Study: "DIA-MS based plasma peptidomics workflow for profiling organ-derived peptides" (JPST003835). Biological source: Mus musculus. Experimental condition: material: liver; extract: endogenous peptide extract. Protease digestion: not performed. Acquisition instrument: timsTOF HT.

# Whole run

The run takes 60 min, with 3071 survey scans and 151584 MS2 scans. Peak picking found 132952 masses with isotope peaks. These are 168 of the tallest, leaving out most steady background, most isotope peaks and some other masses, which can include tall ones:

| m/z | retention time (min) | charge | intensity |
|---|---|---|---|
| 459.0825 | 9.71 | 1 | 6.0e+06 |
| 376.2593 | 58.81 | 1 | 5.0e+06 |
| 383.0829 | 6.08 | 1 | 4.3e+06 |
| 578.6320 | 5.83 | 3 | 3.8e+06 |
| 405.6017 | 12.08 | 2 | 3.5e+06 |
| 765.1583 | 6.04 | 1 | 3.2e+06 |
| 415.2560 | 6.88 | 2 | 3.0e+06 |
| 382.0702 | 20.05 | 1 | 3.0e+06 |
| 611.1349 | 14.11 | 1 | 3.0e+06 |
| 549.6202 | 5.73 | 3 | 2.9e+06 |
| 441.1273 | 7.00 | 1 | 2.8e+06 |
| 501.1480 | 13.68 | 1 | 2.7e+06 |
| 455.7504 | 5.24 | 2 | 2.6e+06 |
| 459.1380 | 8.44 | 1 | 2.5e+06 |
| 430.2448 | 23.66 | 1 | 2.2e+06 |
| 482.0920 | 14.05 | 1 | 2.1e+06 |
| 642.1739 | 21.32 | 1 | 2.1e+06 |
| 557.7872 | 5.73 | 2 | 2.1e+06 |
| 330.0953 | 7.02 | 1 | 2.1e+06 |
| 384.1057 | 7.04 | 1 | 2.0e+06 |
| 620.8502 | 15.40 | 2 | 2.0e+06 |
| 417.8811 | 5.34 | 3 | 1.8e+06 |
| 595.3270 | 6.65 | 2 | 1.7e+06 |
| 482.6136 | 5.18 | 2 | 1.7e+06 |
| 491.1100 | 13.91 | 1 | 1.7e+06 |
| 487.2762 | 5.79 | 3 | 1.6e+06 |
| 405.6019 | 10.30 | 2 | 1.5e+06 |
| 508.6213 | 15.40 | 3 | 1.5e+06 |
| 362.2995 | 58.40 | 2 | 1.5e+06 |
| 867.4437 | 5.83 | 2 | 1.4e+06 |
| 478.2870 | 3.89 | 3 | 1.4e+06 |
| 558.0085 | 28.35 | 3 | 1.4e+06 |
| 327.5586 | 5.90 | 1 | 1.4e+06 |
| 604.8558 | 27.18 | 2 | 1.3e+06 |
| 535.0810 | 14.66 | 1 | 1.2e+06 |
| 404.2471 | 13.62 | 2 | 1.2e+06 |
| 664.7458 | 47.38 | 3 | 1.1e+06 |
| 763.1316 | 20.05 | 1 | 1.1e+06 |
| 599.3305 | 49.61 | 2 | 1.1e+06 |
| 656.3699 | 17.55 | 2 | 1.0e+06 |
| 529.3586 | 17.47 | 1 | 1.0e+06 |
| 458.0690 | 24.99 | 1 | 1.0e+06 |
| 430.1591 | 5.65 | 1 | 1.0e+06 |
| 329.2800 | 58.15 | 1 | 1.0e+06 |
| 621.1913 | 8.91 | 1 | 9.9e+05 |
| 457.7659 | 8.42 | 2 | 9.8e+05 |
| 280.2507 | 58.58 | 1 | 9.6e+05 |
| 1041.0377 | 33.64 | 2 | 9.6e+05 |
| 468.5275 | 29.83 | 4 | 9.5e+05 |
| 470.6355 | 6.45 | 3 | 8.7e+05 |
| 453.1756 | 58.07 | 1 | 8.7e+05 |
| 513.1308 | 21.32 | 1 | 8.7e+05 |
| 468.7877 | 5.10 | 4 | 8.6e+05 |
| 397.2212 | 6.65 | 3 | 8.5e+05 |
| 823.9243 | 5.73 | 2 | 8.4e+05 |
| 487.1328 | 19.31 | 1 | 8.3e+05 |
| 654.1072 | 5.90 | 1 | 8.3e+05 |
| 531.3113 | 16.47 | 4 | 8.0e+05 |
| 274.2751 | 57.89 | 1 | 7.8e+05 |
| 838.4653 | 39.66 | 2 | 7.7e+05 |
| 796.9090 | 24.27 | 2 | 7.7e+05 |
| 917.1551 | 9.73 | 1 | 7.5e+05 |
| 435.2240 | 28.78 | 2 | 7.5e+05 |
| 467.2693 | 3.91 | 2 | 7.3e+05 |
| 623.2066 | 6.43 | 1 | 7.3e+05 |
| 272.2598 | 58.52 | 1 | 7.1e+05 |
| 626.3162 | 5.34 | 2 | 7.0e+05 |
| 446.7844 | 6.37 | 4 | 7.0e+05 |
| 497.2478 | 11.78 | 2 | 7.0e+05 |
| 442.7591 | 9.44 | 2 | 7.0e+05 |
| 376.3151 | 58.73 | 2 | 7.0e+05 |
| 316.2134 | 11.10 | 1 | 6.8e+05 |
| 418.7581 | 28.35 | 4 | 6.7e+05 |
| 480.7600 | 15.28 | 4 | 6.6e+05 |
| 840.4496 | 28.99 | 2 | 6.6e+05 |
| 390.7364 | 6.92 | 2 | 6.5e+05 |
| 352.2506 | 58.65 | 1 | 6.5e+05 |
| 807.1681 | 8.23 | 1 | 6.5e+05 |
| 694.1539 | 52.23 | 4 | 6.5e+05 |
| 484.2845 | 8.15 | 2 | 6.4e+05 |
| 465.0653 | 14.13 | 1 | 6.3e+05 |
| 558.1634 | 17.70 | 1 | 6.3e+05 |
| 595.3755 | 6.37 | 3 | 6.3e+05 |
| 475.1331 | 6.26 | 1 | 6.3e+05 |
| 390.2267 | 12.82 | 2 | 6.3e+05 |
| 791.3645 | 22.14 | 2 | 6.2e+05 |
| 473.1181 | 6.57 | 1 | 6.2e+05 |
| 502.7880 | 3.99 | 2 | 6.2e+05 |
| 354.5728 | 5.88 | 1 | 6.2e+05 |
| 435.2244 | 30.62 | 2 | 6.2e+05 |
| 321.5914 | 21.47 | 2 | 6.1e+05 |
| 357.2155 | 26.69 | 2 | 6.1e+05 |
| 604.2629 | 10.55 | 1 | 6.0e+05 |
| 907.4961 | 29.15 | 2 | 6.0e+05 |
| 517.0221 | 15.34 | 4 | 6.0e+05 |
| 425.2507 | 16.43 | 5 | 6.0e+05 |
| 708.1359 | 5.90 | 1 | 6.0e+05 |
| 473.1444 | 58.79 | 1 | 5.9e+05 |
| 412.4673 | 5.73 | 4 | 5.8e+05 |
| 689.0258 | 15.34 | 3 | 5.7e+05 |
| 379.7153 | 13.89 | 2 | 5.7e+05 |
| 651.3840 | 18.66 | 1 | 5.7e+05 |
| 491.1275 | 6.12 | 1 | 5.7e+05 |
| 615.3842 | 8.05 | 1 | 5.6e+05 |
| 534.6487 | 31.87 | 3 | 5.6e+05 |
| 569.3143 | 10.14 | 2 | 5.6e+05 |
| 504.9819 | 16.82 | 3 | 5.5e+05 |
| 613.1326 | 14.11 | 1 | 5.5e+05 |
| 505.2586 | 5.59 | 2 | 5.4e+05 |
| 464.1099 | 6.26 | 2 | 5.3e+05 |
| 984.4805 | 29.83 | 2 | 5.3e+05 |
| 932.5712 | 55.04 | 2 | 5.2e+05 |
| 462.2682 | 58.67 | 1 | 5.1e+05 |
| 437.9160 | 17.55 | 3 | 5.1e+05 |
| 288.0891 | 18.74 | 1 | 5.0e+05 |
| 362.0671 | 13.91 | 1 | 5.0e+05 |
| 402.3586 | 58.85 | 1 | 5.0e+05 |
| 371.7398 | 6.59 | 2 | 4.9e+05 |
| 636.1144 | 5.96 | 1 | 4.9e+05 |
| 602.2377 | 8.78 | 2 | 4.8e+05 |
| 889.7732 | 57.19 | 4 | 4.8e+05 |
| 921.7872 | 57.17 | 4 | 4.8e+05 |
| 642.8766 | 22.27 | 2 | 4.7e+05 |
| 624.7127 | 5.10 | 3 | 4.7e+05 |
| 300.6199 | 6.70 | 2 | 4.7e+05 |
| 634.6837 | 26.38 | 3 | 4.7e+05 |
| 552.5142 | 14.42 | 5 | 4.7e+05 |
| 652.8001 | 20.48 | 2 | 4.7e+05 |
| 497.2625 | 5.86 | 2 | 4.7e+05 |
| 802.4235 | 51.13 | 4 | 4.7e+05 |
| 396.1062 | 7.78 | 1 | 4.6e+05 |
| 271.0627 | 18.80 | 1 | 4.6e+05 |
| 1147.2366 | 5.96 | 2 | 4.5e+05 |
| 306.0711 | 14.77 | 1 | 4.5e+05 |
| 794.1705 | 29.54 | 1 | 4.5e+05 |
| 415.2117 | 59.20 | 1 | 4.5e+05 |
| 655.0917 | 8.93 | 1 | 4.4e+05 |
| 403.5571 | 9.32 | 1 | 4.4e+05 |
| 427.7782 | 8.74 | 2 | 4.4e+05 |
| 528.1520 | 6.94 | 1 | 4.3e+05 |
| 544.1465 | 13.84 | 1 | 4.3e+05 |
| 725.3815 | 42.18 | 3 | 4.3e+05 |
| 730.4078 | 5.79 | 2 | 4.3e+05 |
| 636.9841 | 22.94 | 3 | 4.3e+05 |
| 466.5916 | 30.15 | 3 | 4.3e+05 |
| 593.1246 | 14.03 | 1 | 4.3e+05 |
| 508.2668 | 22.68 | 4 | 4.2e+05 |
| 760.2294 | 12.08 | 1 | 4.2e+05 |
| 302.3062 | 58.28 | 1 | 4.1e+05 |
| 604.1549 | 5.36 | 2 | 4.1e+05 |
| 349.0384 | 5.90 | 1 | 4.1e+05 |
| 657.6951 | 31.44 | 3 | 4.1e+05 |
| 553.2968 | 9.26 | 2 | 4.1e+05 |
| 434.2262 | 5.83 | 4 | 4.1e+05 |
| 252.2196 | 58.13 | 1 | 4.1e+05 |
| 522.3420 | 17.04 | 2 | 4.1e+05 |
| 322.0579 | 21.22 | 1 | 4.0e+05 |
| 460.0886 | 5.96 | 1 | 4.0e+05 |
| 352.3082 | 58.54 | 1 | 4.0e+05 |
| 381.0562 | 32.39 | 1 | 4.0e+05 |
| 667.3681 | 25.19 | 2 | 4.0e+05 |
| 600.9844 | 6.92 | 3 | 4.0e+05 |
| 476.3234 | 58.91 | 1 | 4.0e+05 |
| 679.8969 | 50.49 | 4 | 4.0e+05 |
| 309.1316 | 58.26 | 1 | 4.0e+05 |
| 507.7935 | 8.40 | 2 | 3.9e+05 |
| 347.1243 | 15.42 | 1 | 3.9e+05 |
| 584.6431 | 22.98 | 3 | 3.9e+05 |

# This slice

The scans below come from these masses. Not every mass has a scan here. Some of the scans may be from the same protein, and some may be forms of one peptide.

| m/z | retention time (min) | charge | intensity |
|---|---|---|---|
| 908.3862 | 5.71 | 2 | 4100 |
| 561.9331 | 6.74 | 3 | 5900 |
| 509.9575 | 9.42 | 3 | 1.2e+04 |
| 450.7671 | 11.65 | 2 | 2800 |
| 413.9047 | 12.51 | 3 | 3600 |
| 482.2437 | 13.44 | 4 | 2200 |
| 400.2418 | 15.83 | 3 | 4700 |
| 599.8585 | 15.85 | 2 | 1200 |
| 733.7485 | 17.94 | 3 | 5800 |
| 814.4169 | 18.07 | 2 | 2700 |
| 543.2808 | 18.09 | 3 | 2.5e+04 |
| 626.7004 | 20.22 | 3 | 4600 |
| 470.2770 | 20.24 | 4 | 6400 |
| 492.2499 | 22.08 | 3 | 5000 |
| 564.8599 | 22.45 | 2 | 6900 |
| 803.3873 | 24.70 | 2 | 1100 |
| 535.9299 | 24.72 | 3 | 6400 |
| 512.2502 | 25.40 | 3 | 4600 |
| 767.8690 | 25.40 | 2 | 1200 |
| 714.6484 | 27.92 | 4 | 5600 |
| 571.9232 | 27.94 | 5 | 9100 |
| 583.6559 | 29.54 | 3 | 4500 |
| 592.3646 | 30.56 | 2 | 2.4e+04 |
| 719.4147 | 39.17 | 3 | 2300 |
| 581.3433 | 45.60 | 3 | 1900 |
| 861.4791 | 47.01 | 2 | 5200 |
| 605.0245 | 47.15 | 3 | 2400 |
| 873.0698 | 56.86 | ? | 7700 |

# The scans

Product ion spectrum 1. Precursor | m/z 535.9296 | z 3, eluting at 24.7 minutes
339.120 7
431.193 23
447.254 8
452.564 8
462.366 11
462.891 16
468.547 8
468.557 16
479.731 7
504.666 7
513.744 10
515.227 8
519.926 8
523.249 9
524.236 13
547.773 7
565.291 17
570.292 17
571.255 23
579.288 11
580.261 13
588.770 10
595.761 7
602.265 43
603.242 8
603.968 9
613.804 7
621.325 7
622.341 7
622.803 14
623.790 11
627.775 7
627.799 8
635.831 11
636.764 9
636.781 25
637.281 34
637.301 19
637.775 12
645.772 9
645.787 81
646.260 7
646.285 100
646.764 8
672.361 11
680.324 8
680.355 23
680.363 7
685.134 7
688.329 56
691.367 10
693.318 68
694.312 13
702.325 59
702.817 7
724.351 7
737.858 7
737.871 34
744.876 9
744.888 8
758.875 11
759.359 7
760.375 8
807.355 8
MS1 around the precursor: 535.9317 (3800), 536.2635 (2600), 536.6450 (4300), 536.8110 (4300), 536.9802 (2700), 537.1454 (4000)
Fragment ions: b10++ at 602.265, y11-NH3++ at 621.325, b11-H2O++ at 636.781, b11-H2O++ isotope at 637.281, b11++ at 645.787, b11++ isotope at 646.285, y12++ at 680.355, b12-H2O++ at 693.318, b12++ at 702.325, y13++ at 737.871, b13++ at 758.875
Sequence: MDTTFRDAHQSLLA
Est. probability: 0.90
Alternative assignments: -
Protein: Pyruvate carboxylase, mitochondrial (Pc, Q05920)

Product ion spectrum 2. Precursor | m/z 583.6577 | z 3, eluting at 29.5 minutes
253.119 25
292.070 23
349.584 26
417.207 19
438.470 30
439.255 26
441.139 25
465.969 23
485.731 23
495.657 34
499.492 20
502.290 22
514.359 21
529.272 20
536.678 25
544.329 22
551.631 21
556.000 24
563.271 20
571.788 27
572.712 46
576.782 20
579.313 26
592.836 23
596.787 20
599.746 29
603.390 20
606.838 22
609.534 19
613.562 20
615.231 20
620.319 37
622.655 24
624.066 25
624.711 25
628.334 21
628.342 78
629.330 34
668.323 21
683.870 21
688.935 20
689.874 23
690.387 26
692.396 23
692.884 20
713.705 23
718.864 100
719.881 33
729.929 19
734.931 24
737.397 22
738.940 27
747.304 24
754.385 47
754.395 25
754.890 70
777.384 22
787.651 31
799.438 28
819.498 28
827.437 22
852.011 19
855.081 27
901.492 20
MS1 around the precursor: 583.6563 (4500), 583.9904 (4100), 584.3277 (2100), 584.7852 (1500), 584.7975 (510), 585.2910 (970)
Fragment ions: y2 at 253.119, b11++ at 628.334, b12-NH3++ at 683.870, y12++ at 718.864, y6-H2O at 737.397, y13++ at 754.385, y13++ isotope at 754.890
Sequence: KIAPYVAHNFNKLFS
Est. probability: 0.90
Alternative assignments: -
Protein: Pyruvate carboxylase, mitochondrial (Pc, Q05920)

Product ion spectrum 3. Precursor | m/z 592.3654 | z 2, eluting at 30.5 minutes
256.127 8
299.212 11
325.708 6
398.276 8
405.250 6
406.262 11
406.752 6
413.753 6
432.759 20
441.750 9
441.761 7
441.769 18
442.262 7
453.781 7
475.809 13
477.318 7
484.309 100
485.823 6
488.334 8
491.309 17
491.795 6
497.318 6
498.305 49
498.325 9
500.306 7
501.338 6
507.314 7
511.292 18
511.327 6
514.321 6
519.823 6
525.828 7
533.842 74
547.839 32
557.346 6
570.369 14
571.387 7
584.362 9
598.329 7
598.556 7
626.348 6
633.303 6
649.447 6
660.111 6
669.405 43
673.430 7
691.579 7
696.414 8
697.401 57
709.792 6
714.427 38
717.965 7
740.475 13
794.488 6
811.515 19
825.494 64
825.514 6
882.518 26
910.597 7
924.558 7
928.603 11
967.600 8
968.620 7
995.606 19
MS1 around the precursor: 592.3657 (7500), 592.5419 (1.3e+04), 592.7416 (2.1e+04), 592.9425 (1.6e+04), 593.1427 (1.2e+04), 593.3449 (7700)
Fragment ions: b3 at 256.127, internal VKGL at 398.276, y8-H2O++ at 406.262, y8-NH3++ at 406.752, b9-H2O++ at 432.759, b9++ at 441.761, b9++ isotope at 442.262, y10-H2O++ at 491.309, b10++ at 498.305, b5 at 511.292, b11++ at 547.839, b6 at 598.329, a7 at 669.405, y7 at 673.430, b7 at 697.401, y8-H2O at 811.515, b8 at 825.494, b9 at 882.518, y9-H2O at 910.597, y9 at 928.603, a10 at 967.600, b10 at 995.606
Sequence: [Acetyl]-AAAVRSVKGLVA
Est. probability: 0.99
Alternative assignments: -
Protein: 3-hydroxyacyl-CoA dehydrogenase type-2 (Hsd17b10, O08756)

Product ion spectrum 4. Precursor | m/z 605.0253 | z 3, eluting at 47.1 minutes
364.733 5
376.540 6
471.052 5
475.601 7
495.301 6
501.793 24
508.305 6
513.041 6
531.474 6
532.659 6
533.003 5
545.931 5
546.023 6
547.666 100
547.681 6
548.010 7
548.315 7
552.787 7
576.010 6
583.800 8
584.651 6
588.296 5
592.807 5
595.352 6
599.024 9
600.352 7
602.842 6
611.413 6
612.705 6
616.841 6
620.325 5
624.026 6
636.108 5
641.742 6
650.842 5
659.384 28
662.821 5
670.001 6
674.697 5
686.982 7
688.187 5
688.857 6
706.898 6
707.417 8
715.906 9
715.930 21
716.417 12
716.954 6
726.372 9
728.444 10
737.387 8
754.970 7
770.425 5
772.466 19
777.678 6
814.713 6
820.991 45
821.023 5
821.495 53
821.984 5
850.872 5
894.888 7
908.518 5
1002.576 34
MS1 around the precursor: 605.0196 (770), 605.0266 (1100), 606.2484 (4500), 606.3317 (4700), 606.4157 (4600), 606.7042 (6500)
Fragment ions: y8++ at 501.793, y14+++ at 547.666, prec-H2O+++ at 599.024, y10-NH3++ at 600.352, y11++ at 659.384, y12-NH3++ at 707.417, y12++ at 715.930, y13++ at 772.466, y14++ at 820.991, y14++ isotope at 821.495, y8 at 1002.576
Sequence: ATPLLTTLPEKVRNFL
Est. probability: 0.90
Alternative assignments: -
Protein: 3-hydroxyacyl-CoA dehydrogenase type-2 (Hsd17b10, O08756)

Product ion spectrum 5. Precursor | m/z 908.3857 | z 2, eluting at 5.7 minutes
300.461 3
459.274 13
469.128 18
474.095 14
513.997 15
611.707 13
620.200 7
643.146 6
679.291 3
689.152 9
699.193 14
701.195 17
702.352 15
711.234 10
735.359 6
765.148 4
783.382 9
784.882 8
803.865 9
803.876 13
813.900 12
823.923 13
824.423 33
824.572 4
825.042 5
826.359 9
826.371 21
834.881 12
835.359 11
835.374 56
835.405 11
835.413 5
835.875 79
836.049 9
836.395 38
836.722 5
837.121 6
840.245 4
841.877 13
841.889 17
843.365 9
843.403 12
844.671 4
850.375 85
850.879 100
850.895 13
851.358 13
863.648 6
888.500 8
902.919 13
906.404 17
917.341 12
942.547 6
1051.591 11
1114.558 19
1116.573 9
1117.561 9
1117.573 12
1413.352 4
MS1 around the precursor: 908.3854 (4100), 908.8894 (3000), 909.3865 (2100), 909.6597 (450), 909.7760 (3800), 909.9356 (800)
Fragment ions: no ion series assigned
Sequence: no reliable match

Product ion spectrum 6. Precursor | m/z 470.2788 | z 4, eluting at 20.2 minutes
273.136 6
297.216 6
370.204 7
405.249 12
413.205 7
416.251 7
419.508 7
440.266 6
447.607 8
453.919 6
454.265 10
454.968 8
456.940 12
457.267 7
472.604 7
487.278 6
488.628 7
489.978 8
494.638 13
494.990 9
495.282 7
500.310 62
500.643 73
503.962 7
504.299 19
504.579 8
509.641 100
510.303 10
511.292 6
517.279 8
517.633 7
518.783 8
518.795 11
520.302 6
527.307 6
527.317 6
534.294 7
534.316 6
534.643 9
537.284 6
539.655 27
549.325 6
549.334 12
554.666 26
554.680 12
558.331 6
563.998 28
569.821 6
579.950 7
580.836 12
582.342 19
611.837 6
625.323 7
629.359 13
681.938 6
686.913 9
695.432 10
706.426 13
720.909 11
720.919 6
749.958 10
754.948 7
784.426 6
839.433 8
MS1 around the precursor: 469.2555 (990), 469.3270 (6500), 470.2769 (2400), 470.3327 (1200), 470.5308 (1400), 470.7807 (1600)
Fragment ions: b8++ at 454.265, b13+++ at 509.641, b5-NH3 at 549.325, b14+++ at 563.998, b10++ at 582.342, b12-NH3++ at 686.913, b12++ at 695.432, y12++ at 720.909, b13-H2O++ at 754.948
Sequence: LRPAQNRAQKLLHYLG
Est. probability: 0.90
Alternative assignments: -
Protein: Pyruvate carboxylase, mitochondrial (Pc, Q05920)

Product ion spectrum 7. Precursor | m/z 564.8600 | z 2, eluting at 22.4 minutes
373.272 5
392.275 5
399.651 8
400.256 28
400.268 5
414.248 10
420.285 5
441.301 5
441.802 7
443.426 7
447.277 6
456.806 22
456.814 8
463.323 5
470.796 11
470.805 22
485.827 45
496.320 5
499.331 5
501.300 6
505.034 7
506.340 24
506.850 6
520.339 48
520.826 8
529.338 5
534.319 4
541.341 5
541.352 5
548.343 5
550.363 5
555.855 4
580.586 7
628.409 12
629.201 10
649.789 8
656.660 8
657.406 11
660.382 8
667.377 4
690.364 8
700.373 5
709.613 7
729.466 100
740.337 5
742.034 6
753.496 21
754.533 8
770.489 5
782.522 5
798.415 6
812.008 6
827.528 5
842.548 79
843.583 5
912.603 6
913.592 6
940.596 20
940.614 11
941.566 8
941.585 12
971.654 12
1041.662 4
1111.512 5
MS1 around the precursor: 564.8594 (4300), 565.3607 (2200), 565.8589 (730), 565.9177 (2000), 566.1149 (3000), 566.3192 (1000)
Fragment ions: b4 at 400.256, b10++ at 470.805, b11++ at 520.339, prec-H2O++ at 555.855, y8 at 729.466, y9 at 842.548, a10 at 912.603, y10 at 913.592, b10 at 940.596
Sequence: KSALKKAVGGVA
Est. probability: 0.90
Alternative assignments: SAKITRLGLVA (confidence 0.05)
Protein: Peroxisome assembly protein 12 (Pex12, Q8VC48)

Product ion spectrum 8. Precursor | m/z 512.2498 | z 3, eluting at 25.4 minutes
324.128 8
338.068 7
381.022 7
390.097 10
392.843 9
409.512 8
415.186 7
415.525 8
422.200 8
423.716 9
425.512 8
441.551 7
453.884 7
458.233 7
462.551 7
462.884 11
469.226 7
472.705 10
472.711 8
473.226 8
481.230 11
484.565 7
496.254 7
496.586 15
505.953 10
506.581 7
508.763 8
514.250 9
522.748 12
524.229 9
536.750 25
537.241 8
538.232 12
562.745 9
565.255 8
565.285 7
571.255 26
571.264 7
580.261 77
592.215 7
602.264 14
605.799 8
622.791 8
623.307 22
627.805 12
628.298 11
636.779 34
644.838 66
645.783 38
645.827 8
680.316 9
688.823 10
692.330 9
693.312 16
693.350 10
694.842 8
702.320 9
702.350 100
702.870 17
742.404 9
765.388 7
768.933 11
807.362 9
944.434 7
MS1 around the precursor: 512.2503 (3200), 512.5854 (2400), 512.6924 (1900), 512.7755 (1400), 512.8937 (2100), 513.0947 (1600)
Relative to scan 1, the neutral mass is about 71.04 Da lighter. Recurring here: scan 1's b10++, b11++ and b12++. Shifted by that mass, divided by the ion's charge: that scan's y12++ to 644.838 (y11++ here), y13++ to 702.350 (y12++ here).
Fragment ions: internal DAH at 324.128, prec-NH3+++ at 506.581, b9++ at 538.232, b10++ at 602.264, b11-H2O++ at 636.779, y11++ at 644.838, b11++ at 645.783, b12-H2O++ at 693.312, y12-H2O++ at 693.350, b12++ at 702.320, y12++ at 702.350, y7-H2O at 765.388
Sequence: MDTTFRDAHQSLL
Est. probability: 0.99
Alternative assignments: -
Protein: Pyruvate carboxylase, mitochondrial (Pc, Q05920)

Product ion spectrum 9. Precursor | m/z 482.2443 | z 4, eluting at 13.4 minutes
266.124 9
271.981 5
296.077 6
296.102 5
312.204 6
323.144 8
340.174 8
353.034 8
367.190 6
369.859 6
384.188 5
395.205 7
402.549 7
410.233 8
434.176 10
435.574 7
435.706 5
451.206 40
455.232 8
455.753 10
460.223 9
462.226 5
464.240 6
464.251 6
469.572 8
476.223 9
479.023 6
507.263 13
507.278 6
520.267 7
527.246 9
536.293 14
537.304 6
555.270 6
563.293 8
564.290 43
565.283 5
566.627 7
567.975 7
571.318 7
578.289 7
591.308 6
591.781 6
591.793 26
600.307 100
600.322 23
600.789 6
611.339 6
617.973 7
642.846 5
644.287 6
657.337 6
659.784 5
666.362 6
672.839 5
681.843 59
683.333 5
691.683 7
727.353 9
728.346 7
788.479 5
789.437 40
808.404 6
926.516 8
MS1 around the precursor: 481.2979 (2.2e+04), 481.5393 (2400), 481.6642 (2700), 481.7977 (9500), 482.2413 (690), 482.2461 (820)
Fragment ions: internal HQ at 266.124, b3 at 323.144, b4-NH3 at 434.176, b4 at 451.206, y9++ at 507.263, a5 at 536.293, b5 at 564.290, y10-H2O++ at 591.308, y10-NH3++ at 591.793, y10++ at 600.307, y11-H2O++ at 672.839, y11++ at 681.843, b6 at 727.353, y7 at 789.437
Sequence: GHQQLYWSHPRKFGQG
Est. probability: 0.90
Alternative assignments: -
Protein: Small ribosomal subunit protein uS14 (Rps29, P62274)

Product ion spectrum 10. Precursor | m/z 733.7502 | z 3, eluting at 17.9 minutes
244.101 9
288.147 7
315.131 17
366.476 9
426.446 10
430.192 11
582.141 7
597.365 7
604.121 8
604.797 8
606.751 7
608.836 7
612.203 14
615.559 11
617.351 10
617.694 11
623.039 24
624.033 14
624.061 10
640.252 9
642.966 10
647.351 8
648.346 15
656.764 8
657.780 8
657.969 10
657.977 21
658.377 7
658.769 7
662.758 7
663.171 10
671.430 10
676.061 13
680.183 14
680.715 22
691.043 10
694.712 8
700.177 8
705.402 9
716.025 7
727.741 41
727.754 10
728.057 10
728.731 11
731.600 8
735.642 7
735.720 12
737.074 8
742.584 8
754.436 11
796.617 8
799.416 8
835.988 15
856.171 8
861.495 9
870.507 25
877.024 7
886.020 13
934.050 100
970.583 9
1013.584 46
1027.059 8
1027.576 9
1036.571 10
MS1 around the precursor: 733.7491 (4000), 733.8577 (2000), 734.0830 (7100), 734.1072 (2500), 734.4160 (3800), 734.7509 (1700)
Fragment ions: b4-H2O at 315.131, b5 at 430.192, prec-H2O+++ at 727.741, prec-NH3+++ at 728.057, y14++ at 835.988, y15-NH3++ at 877.024, y16++ at 934.050, b19++ at 1027.059
Sequence: SSSAPVASPNVRRLEYKPIK
Est. probability: 0.60
Alternative assignments: -
Protein: Pyruvate carboxylase, mitochondrial (Pc, Q05920), if the peptide is right

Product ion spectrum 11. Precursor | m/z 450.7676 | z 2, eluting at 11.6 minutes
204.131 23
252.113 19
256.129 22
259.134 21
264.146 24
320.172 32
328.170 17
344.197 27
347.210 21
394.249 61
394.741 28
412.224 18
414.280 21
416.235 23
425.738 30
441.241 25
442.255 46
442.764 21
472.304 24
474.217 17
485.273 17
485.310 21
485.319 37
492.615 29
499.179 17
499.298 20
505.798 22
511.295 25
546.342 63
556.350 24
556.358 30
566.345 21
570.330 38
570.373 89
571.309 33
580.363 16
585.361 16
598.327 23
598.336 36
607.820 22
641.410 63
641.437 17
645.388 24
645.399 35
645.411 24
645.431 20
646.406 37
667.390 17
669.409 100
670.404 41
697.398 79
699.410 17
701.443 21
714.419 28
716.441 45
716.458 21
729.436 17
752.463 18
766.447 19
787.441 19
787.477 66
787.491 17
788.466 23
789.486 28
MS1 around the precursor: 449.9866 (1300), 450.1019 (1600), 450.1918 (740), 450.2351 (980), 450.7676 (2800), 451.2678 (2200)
Relative to scan 3, this peptide measures about 283.20 Da lighter. Shared peaks include scan 3's b3, b5, b6 and b7. Moved by the same mass: scan 3's y9 to 645.399 (y6 here).
Fragment ions: y2 at 204.131, b3 at 256.129, y8++ at 394.249, prec-NH3++ at 442.255, b5 at 511.295, y5 at 546.342, b6 at 598.327, y6 at 645.399, b7 at 697.398, y7-NH3 at 699.410, y7 at 716.441, y8 at 787.477
Sequence: [Acetyl]-AAAVRSVKG
Est. probability: 0.99
Alternative assignments: -
Protein: 3-hydroxyacyl-CoA dehydrogenase type-2 (Hsd17b10, O08756)

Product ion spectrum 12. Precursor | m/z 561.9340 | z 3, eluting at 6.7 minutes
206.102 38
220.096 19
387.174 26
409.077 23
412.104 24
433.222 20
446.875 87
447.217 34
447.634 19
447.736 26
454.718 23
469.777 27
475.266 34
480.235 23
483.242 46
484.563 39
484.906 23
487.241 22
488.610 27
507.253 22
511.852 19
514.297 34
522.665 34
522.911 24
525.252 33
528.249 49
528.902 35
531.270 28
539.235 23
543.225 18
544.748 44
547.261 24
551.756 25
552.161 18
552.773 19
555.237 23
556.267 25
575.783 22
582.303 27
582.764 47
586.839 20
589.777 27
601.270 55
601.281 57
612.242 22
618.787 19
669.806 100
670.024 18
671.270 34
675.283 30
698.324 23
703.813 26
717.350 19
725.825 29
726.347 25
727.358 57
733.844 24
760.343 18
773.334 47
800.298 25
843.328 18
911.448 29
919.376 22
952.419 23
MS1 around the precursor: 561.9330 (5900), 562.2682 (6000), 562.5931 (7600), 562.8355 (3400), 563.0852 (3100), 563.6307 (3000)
Fragment ions: y7++ at 387.174, y12+++ at 446.875, b8-H2O++ at 447.217, b4 at 483.242, y14+++ at 528.249, y10-NH3++ at 543.225, b5 at 582.303, y11++ at 601.281, y12++ at 669.806, y13-H2O++ at 717.350, b13++ at 725.825, y13++ at 726.347, b14-H2O++ at 760.343, y7 at 773.334, b8 at 911.448
Sequence: TMLHVNSQHESEGSK
Est. probability: 0.90
Alternative assignments: -
Protein: MAPK-interacting and spindle-stabilizing protein (Mapk1ip1, Q9D7G9)

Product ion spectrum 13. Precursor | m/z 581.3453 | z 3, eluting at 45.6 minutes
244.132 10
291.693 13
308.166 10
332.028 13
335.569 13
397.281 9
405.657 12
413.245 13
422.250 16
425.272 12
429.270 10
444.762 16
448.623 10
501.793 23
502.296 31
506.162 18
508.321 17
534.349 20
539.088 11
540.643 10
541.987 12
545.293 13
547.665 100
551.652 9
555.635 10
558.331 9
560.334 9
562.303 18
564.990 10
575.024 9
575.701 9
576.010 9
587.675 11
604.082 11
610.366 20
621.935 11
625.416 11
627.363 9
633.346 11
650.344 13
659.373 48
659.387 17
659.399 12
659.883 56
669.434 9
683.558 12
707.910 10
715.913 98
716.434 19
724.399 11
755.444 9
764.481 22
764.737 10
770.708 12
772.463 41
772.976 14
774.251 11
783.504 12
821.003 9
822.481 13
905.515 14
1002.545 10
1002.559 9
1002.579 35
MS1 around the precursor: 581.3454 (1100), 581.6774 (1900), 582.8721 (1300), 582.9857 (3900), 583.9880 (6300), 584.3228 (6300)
Compared with scan 4, the neutral mass is about 71.04 Da lighter. Shared peaks include scan 4's y8, y8++, y11++, y12++, y13++, y14++ and y14+++.
Fragment ions: a4 at 397.281, b4 at 425.272, internal LLTT at 429.270, y8++ at 501.793, b5-H2O at 508.321, y14+++ at 547.665, y9++ at 558.331, internal PEKVR at 610.366, b6 at 627.363, y11++ at 659.387, y12++ at 715.913, y13++ at 772.463, y14++ at 821.003, y7 at 905.515, y8 at 1002.579
Sequence: TPLLTTLPEKVRNFL
Est. probability: 0.99
Alternative assignments: -
Protein: 3-hydroxyacyl-CoA dehydrogenase type-2 (Hsd17b10, O08756)

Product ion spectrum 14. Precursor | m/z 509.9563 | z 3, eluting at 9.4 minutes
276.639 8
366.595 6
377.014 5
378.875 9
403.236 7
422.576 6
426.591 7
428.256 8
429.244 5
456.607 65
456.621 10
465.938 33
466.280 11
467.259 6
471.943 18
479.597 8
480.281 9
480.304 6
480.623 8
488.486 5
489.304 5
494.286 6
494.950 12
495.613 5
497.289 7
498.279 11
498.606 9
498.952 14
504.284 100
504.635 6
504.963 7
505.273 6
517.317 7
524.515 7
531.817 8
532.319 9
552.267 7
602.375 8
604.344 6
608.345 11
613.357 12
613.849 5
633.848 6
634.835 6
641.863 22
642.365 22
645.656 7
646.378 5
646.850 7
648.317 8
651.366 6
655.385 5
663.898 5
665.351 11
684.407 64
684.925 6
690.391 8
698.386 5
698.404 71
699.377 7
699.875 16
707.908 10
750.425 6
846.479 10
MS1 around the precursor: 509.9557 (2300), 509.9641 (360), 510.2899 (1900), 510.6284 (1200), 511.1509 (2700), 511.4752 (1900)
Fragment ions: b5++ at 276.639, y8-NH3++ at 480.281, prec-NH3+++ at 504.284, y9++ at 517.317, b9++ at 531.817, b9++ isotope at 532.319, b5 at 552.267, b10-H2O++ at 604.344, b10++ at 613.357, b11++ at 641.863, b11++ isotope at 642.365, b6-NH3 at 648.317, y11-NH3++ at 655.385, y11++ at 663.898, b6 at 665.351, b12++ at 698.404, y6 at 750.425, y7-NH3 at 846.479
Sequence: SNRHGLIRKYGLN
Est. probability: 0.99
Alternative assignments: -
Protein: Small ribosomal subunit protein uS14 (Rps29, P62274)

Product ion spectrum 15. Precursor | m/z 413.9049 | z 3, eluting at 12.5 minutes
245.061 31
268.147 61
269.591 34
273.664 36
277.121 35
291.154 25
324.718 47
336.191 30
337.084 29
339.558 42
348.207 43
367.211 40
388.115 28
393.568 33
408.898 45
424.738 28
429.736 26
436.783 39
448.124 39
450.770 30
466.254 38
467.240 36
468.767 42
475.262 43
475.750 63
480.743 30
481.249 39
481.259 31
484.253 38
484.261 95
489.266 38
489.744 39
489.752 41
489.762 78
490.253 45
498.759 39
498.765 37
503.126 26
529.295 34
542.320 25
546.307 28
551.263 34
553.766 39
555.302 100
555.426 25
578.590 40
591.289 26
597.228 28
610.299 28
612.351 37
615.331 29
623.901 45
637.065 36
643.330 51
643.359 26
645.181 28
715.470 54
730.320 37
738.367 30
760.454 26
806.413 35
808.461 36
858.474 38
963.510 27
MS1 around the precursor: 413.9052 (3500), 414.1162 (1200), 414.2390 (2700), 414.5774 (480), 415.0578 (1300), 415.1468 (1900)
Fragment ions: b2-NH3 at 268.147, b7++ at 429.736, b8-H2O++ at 489.266, b8-NH3++ at 489.752, b8-NH3++ isotope at 490.253, b4 at 529.295, b5 at 643.330, y7 at 808.461, b7 at 858.474
Sequence: QRFPNKSHLI
Est. probability: 0.85
Alternative assignments: -
Protein: Small ribosomal subunit protein mS37 (Chchd1, Q9CQA6)

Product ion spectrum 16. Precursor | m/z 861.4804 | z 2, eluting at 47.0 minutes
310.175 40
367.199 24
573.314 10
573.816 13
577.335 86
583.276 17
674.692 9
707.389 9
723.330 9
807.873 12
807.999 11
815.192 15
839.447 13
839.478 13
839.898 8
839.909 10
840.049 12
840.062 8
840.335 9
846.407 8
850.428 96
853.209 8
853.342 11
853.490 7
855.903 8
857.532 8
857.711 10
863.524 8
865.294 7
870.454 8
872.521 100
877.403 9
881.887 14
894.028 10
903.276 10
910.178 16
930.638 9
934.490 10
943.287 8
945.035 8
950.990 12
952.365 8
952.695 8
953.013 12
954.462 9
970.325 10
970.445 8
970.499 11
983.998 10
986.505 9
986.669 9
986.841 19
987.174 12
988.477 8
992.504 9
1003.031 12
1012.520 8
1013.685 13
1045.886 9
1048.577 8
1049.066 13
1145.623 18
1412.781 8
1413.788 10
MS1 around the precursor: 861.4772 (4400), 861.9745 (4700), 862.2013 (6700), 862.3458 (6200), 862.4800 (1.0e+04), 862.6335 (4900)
Fragment ions: y3 at 310.175, y4 at 367.199, y6 at 577.335, b6 at 583.276, b9 at 850.428, y9 at 872.521, b12 at 1145.623, b15 at 1412.781, b15 isotope at 1413.788
Sequence: SPSPVDPAVPVVPIGPPP
Est. probability: 0.90
Alternative assignments: -
Protein: Pyruvate carboxylase, mitochondrial (Pc, Q05920)

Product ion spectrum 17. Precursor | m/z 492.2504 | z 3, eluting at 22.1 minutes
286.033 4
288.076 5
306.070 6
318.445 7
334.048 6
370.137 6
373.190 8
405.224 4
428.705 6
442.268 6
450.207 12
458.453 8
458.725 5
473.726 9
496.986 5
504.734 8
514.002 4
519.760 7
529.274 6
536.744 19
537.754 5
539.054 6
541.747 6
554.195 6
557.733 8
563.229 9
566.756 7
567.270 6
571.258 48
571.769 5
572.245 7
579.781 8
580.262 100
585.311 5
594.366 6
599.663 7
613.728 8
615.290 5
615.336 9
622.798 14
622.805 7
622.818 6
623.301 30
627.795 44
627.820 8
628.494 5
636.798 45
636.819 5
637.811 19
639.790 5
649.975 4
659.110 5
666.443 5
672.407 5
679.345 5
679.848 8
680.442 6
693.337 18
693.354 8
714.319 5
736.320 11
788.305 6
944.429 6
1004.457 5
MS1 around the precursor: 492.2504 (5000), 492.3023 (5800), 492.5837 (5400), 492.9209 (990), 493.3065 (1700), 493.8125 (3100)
Relative to scan 1, this peptide measures about 131.04 Da lighter. Moved by the same mass, divided by the ion's charge: scan 1's b10++ to 536.744 (b9++ here), b11++ to 580.262 (b10++ here), b12++ to 636.798 (b11++ here).
Fragment ions: internal TFR at 405.224, b9++ at 536.744, b10-H2O++ at 571.258, b10++ at 580.262, b11-H2O++ at 627.795, b11++ at 636.798, b12++ at 693.337, b6 at 736.320, b8 at 944.429
Sequence: DTTFRDAHQSLLA
Est. probability: 0.99
Alternative assignments: -
Protein: Pyruvate carboxylase, mitochondrial (Pc, Q05920)

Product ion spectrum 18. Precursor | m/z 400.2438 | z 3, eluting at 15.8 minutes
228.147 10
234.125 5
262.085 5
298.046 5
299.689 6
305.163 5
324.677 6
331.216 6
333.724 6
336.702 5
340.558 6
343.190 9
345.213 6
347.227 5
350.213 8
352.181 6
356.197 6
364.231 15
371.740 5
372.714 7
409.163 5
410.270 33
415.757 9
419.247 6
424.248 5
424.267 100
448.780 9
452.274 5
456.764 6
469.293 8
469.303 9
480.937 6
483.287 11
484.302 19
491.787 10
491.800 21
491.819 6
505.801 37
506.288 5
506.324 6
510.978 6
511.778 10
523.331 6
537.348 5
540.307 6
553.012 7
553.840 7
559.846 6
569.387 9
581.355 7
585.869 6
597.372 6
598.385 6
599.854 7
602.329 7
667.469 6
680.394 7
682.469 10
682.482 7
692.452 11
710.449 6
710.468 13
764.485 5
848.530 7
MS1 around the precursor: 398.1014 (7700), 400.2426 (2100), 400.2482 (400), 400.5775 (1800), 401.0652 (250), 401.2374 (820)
Fragment ions: b2 at 228.147, b6-NH3++ at 347.227, y3 at 352.181, b3 at 356.197, b7-NH3++ at 415.757, b7++ at 424.267, b4 at 484.302, b8++ at 505.801, a5 at 569.387, b5 at 597.372, prec++ at 599.854, y5 at 602.329, a6 at 682.469, b6-H2O at 692.452, b6 at 710.468
Sequence: RAQKLLHYLG
Est. probability: 0.99
Alternative assignments: -
Protein: Pyruvate carboxylase, mitochondrial (Pc, Q05920)

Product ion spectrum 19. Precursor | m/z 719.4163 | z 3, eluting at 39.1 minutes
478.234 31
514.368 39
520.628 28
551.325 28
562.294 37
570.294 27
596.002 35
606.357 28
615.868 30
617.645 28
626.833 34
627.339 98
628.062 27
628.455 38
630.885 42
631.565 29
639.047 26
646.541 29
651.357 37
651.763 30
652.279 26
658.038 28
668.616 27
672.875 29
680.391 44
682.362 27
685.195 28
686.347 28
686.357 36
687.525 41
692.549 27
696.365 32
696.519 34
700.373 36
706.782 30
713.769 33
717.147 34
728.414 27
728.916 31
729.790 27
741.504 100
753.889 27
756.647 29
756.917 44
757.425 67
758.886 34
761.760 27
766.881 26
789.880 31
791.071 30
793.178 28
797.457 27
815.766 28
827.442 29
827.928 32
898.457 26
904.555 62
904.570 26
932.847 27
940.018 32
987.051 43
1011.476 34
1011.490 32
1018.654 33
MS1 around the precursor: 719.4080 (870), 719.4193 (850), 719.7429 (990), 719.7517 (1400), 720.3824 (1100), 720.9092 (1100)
Fragment ions: y4 at 514.368, b10++ at 570.294, b11++ at 626.833, y10++ at 630.885, y16+++ at 658.038, y6 at 741.504, y7 at 904.555, b9 at 1011.490
Sequence: AIPRNNTEDKLYNLLLLR
Est. probability: 0.90
Alternative assignments: -
Protein: Ubiquitin carboxyl-terminal hydrolase 15 (Usp15, Q8R5H1)

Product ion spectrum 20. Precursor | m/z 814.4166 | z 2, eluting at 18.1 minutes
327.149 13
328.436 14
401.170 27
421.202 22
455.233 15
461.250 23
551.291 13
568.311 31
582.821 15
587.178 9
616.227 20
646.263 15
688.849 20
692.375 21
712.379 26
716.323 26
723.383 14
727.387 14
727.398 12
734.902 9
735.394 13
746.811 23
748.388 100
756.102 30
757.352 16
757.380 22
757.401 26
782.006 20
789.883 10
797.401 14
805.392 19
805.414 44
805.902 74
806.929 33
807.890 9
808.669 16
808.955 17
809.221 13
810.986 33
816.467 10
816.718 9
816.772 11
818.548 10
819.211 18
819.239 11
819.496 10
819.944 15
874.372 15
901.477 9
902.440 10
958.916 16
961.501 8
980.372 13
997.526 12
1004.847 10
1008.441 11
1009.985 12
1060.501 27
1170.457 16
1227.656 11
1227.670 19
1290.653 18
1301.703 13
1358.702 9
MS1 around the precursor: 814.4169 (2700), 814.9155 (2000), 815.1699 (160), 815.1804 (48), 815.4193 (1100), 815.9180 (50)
Fragment ions: b3 at 401.170, y4 at 455.233, y5-NH3 at 551.291, y5 at 568.311, b5-NH3 at 616.227, b13++ at 748.388, prec-H2O++ at 805.414, prec-NH3++ at 805.902, b7 at 902.440, b9 at 1060.501, y11 at 1227.656, b11 at 1301.703, b12 at 1358.702
Sequence: [Acetyl]-TEQMTLRGTLKGHN
Est. probability: 0.99
Alternative assignments: -
Protein: Small ribosomal subunit protein RACK1 (Rack1, P68040)

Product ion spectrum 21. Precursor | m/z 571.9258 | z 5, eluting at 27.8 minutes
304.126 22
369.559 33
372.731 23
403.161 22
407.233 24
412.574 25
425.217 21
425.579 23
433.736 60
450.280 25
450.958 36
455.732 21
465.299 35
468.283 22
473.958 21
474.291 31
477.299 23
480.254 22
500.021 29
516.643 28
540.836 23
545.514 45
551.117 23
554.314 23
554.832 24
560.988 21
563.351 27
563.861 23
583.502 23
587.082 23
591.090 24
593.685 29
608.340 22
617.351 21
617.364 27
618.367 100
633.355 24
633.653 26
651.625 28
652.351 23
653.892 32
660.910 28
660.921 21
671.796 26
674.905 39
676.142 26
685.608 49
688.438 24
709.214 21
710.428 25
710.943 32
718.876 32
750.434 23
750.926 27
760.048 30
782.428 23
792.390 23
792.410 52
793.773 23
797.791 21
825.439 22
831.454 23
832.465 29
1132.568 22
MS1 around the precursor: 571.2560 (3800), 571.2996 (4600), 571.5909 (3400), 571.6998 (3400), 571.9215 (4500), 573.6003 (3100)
Fragment ions: b7-NH3++ at 425.217, b7++ at 433.736, b11+++ at 450.280, b12+++ at 473.958, b12+++ isotope at 474.291, b9++ at 554.314, b15+++ at 593.685, y5 at 608.340, b16+++ at 617.364, b10++ at 618.367, b11++ at 674.905, b12++ at 710.428, y12++ at 718.876, b13-NH3++ at 750.434
Sequence: TRVRTHDLKKIAPYVAHNFNKLFS
Est. probability: 0.90
Alternative assignments: -
Protein: Pyruvate carboxylase, mitochondrial (Pc, Q05920)

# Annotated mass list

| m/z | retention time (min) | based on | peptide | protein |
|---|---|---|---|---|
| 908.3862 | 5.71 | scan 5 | no label | - |
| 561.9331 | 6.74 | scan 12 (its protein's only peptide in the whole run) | TMLHVNSQHESEGSK | Mapk1ip1 (rests on one peptide) |
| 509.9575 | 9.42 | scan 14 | SNRHGLIRKYGLN | Rps29 |
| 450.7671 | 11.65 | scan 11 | [Acetyl]-AAAVRSVKG | Hsd17b10 |
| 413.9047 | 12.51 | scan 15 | QRFPNKSHLI | Chchd1 |
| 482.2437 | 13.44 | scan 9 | GHQQLYWSHPRKFGQG | Rps29 |
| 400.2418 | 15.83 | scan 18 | RAQKLLHYLG | Pc |
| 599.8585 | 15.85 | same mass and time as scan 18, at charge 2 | RAQKLLHYLG | Pc |
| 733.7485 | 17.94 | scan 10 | SSSAPVASPNVRRLEYKPIK (uncertain) | Pc, if the peptide is right |
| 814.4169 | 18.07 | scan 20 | [Acetyl]-TEQMTLRGTLKGHN | Rack1 |
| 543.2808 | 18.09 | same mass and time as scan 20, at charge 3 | [Acetyl]-TEQMTLRGTLKGHN | Rack1 |
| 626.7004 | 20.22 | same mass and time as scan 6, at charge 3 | LRPAQNRAQKLLHYLG | Pc |
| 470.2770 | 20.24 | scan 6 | LRPAQNRAQKLLHYLG | Pc |
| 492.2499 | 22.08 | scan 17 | DTTFRDAHQSLLA | Pc |
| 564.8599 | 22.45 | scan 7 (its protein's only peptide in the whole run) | KSALKKAVGGVA | Pex12 (rests on one peptide) |
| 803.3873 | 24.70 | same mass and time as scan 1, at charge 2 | MDTTFRDAHQSLLA | Pc |
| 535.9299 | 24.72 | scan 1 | MDTTFRDAHQSLLA | Pc |
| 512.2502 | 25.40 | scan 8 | MDTTFRDAHQSLL | Pc |
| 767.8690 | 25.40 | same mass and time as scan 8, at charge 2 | MDTTFRDAHQSLL | Pc |
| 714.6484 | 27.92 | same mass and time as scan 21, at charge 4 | TRVRTHDLKKIAPYVAHNFNKLFS | Pc |
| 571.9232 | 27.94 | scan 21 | TRVRTHDLKKIAPYVAHNFNKLFS | Pc |
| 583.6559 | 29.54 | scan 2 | KIAPYVAHNFNKLFS | Pc |
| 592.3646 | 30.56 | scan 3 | [Acetyl]-AAAVRSVKGLVA | Hsd17b10 |
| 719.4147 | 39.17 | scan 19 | AIPRNNTEDKLYNLLLLR | Usp15 |
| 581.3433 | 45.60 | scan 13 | TPLLTTLPEKVRNFL | Hsd17b10 |
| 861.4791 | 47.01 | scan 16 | SPSPVDPAVPVVPIGPPP | Pc |
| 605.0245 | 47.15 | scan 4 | ATPLLTTLPEKVRNFL | Hsd17b10 |
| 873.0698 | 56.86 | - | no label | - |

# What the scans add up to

- Scans 1, 2, 6, 8, 16, 17, 18 and 21: 8 peptides of Pyruvate carboxylase, mitochondrial (Pc, Q05920). These scans cover residues 490-505, 521-538 and 566-603 of its 1178 residues. Scan 10 may belong here too.
- Scans 3, 4, 11 and 13: 4 peptides of 3-hydroxyacyl-CoA dehydrogenase type-2 (Hsd17b10, O08756). These scans cover residues 2-13 and 202-217 of its 261 residues.
- Scans 9 and 14: 2 peptides of Small ribosomal subunit protein uS14 (Rps29, P62274). These scans cover residues 2-17 and 25-37 of its 56 residues.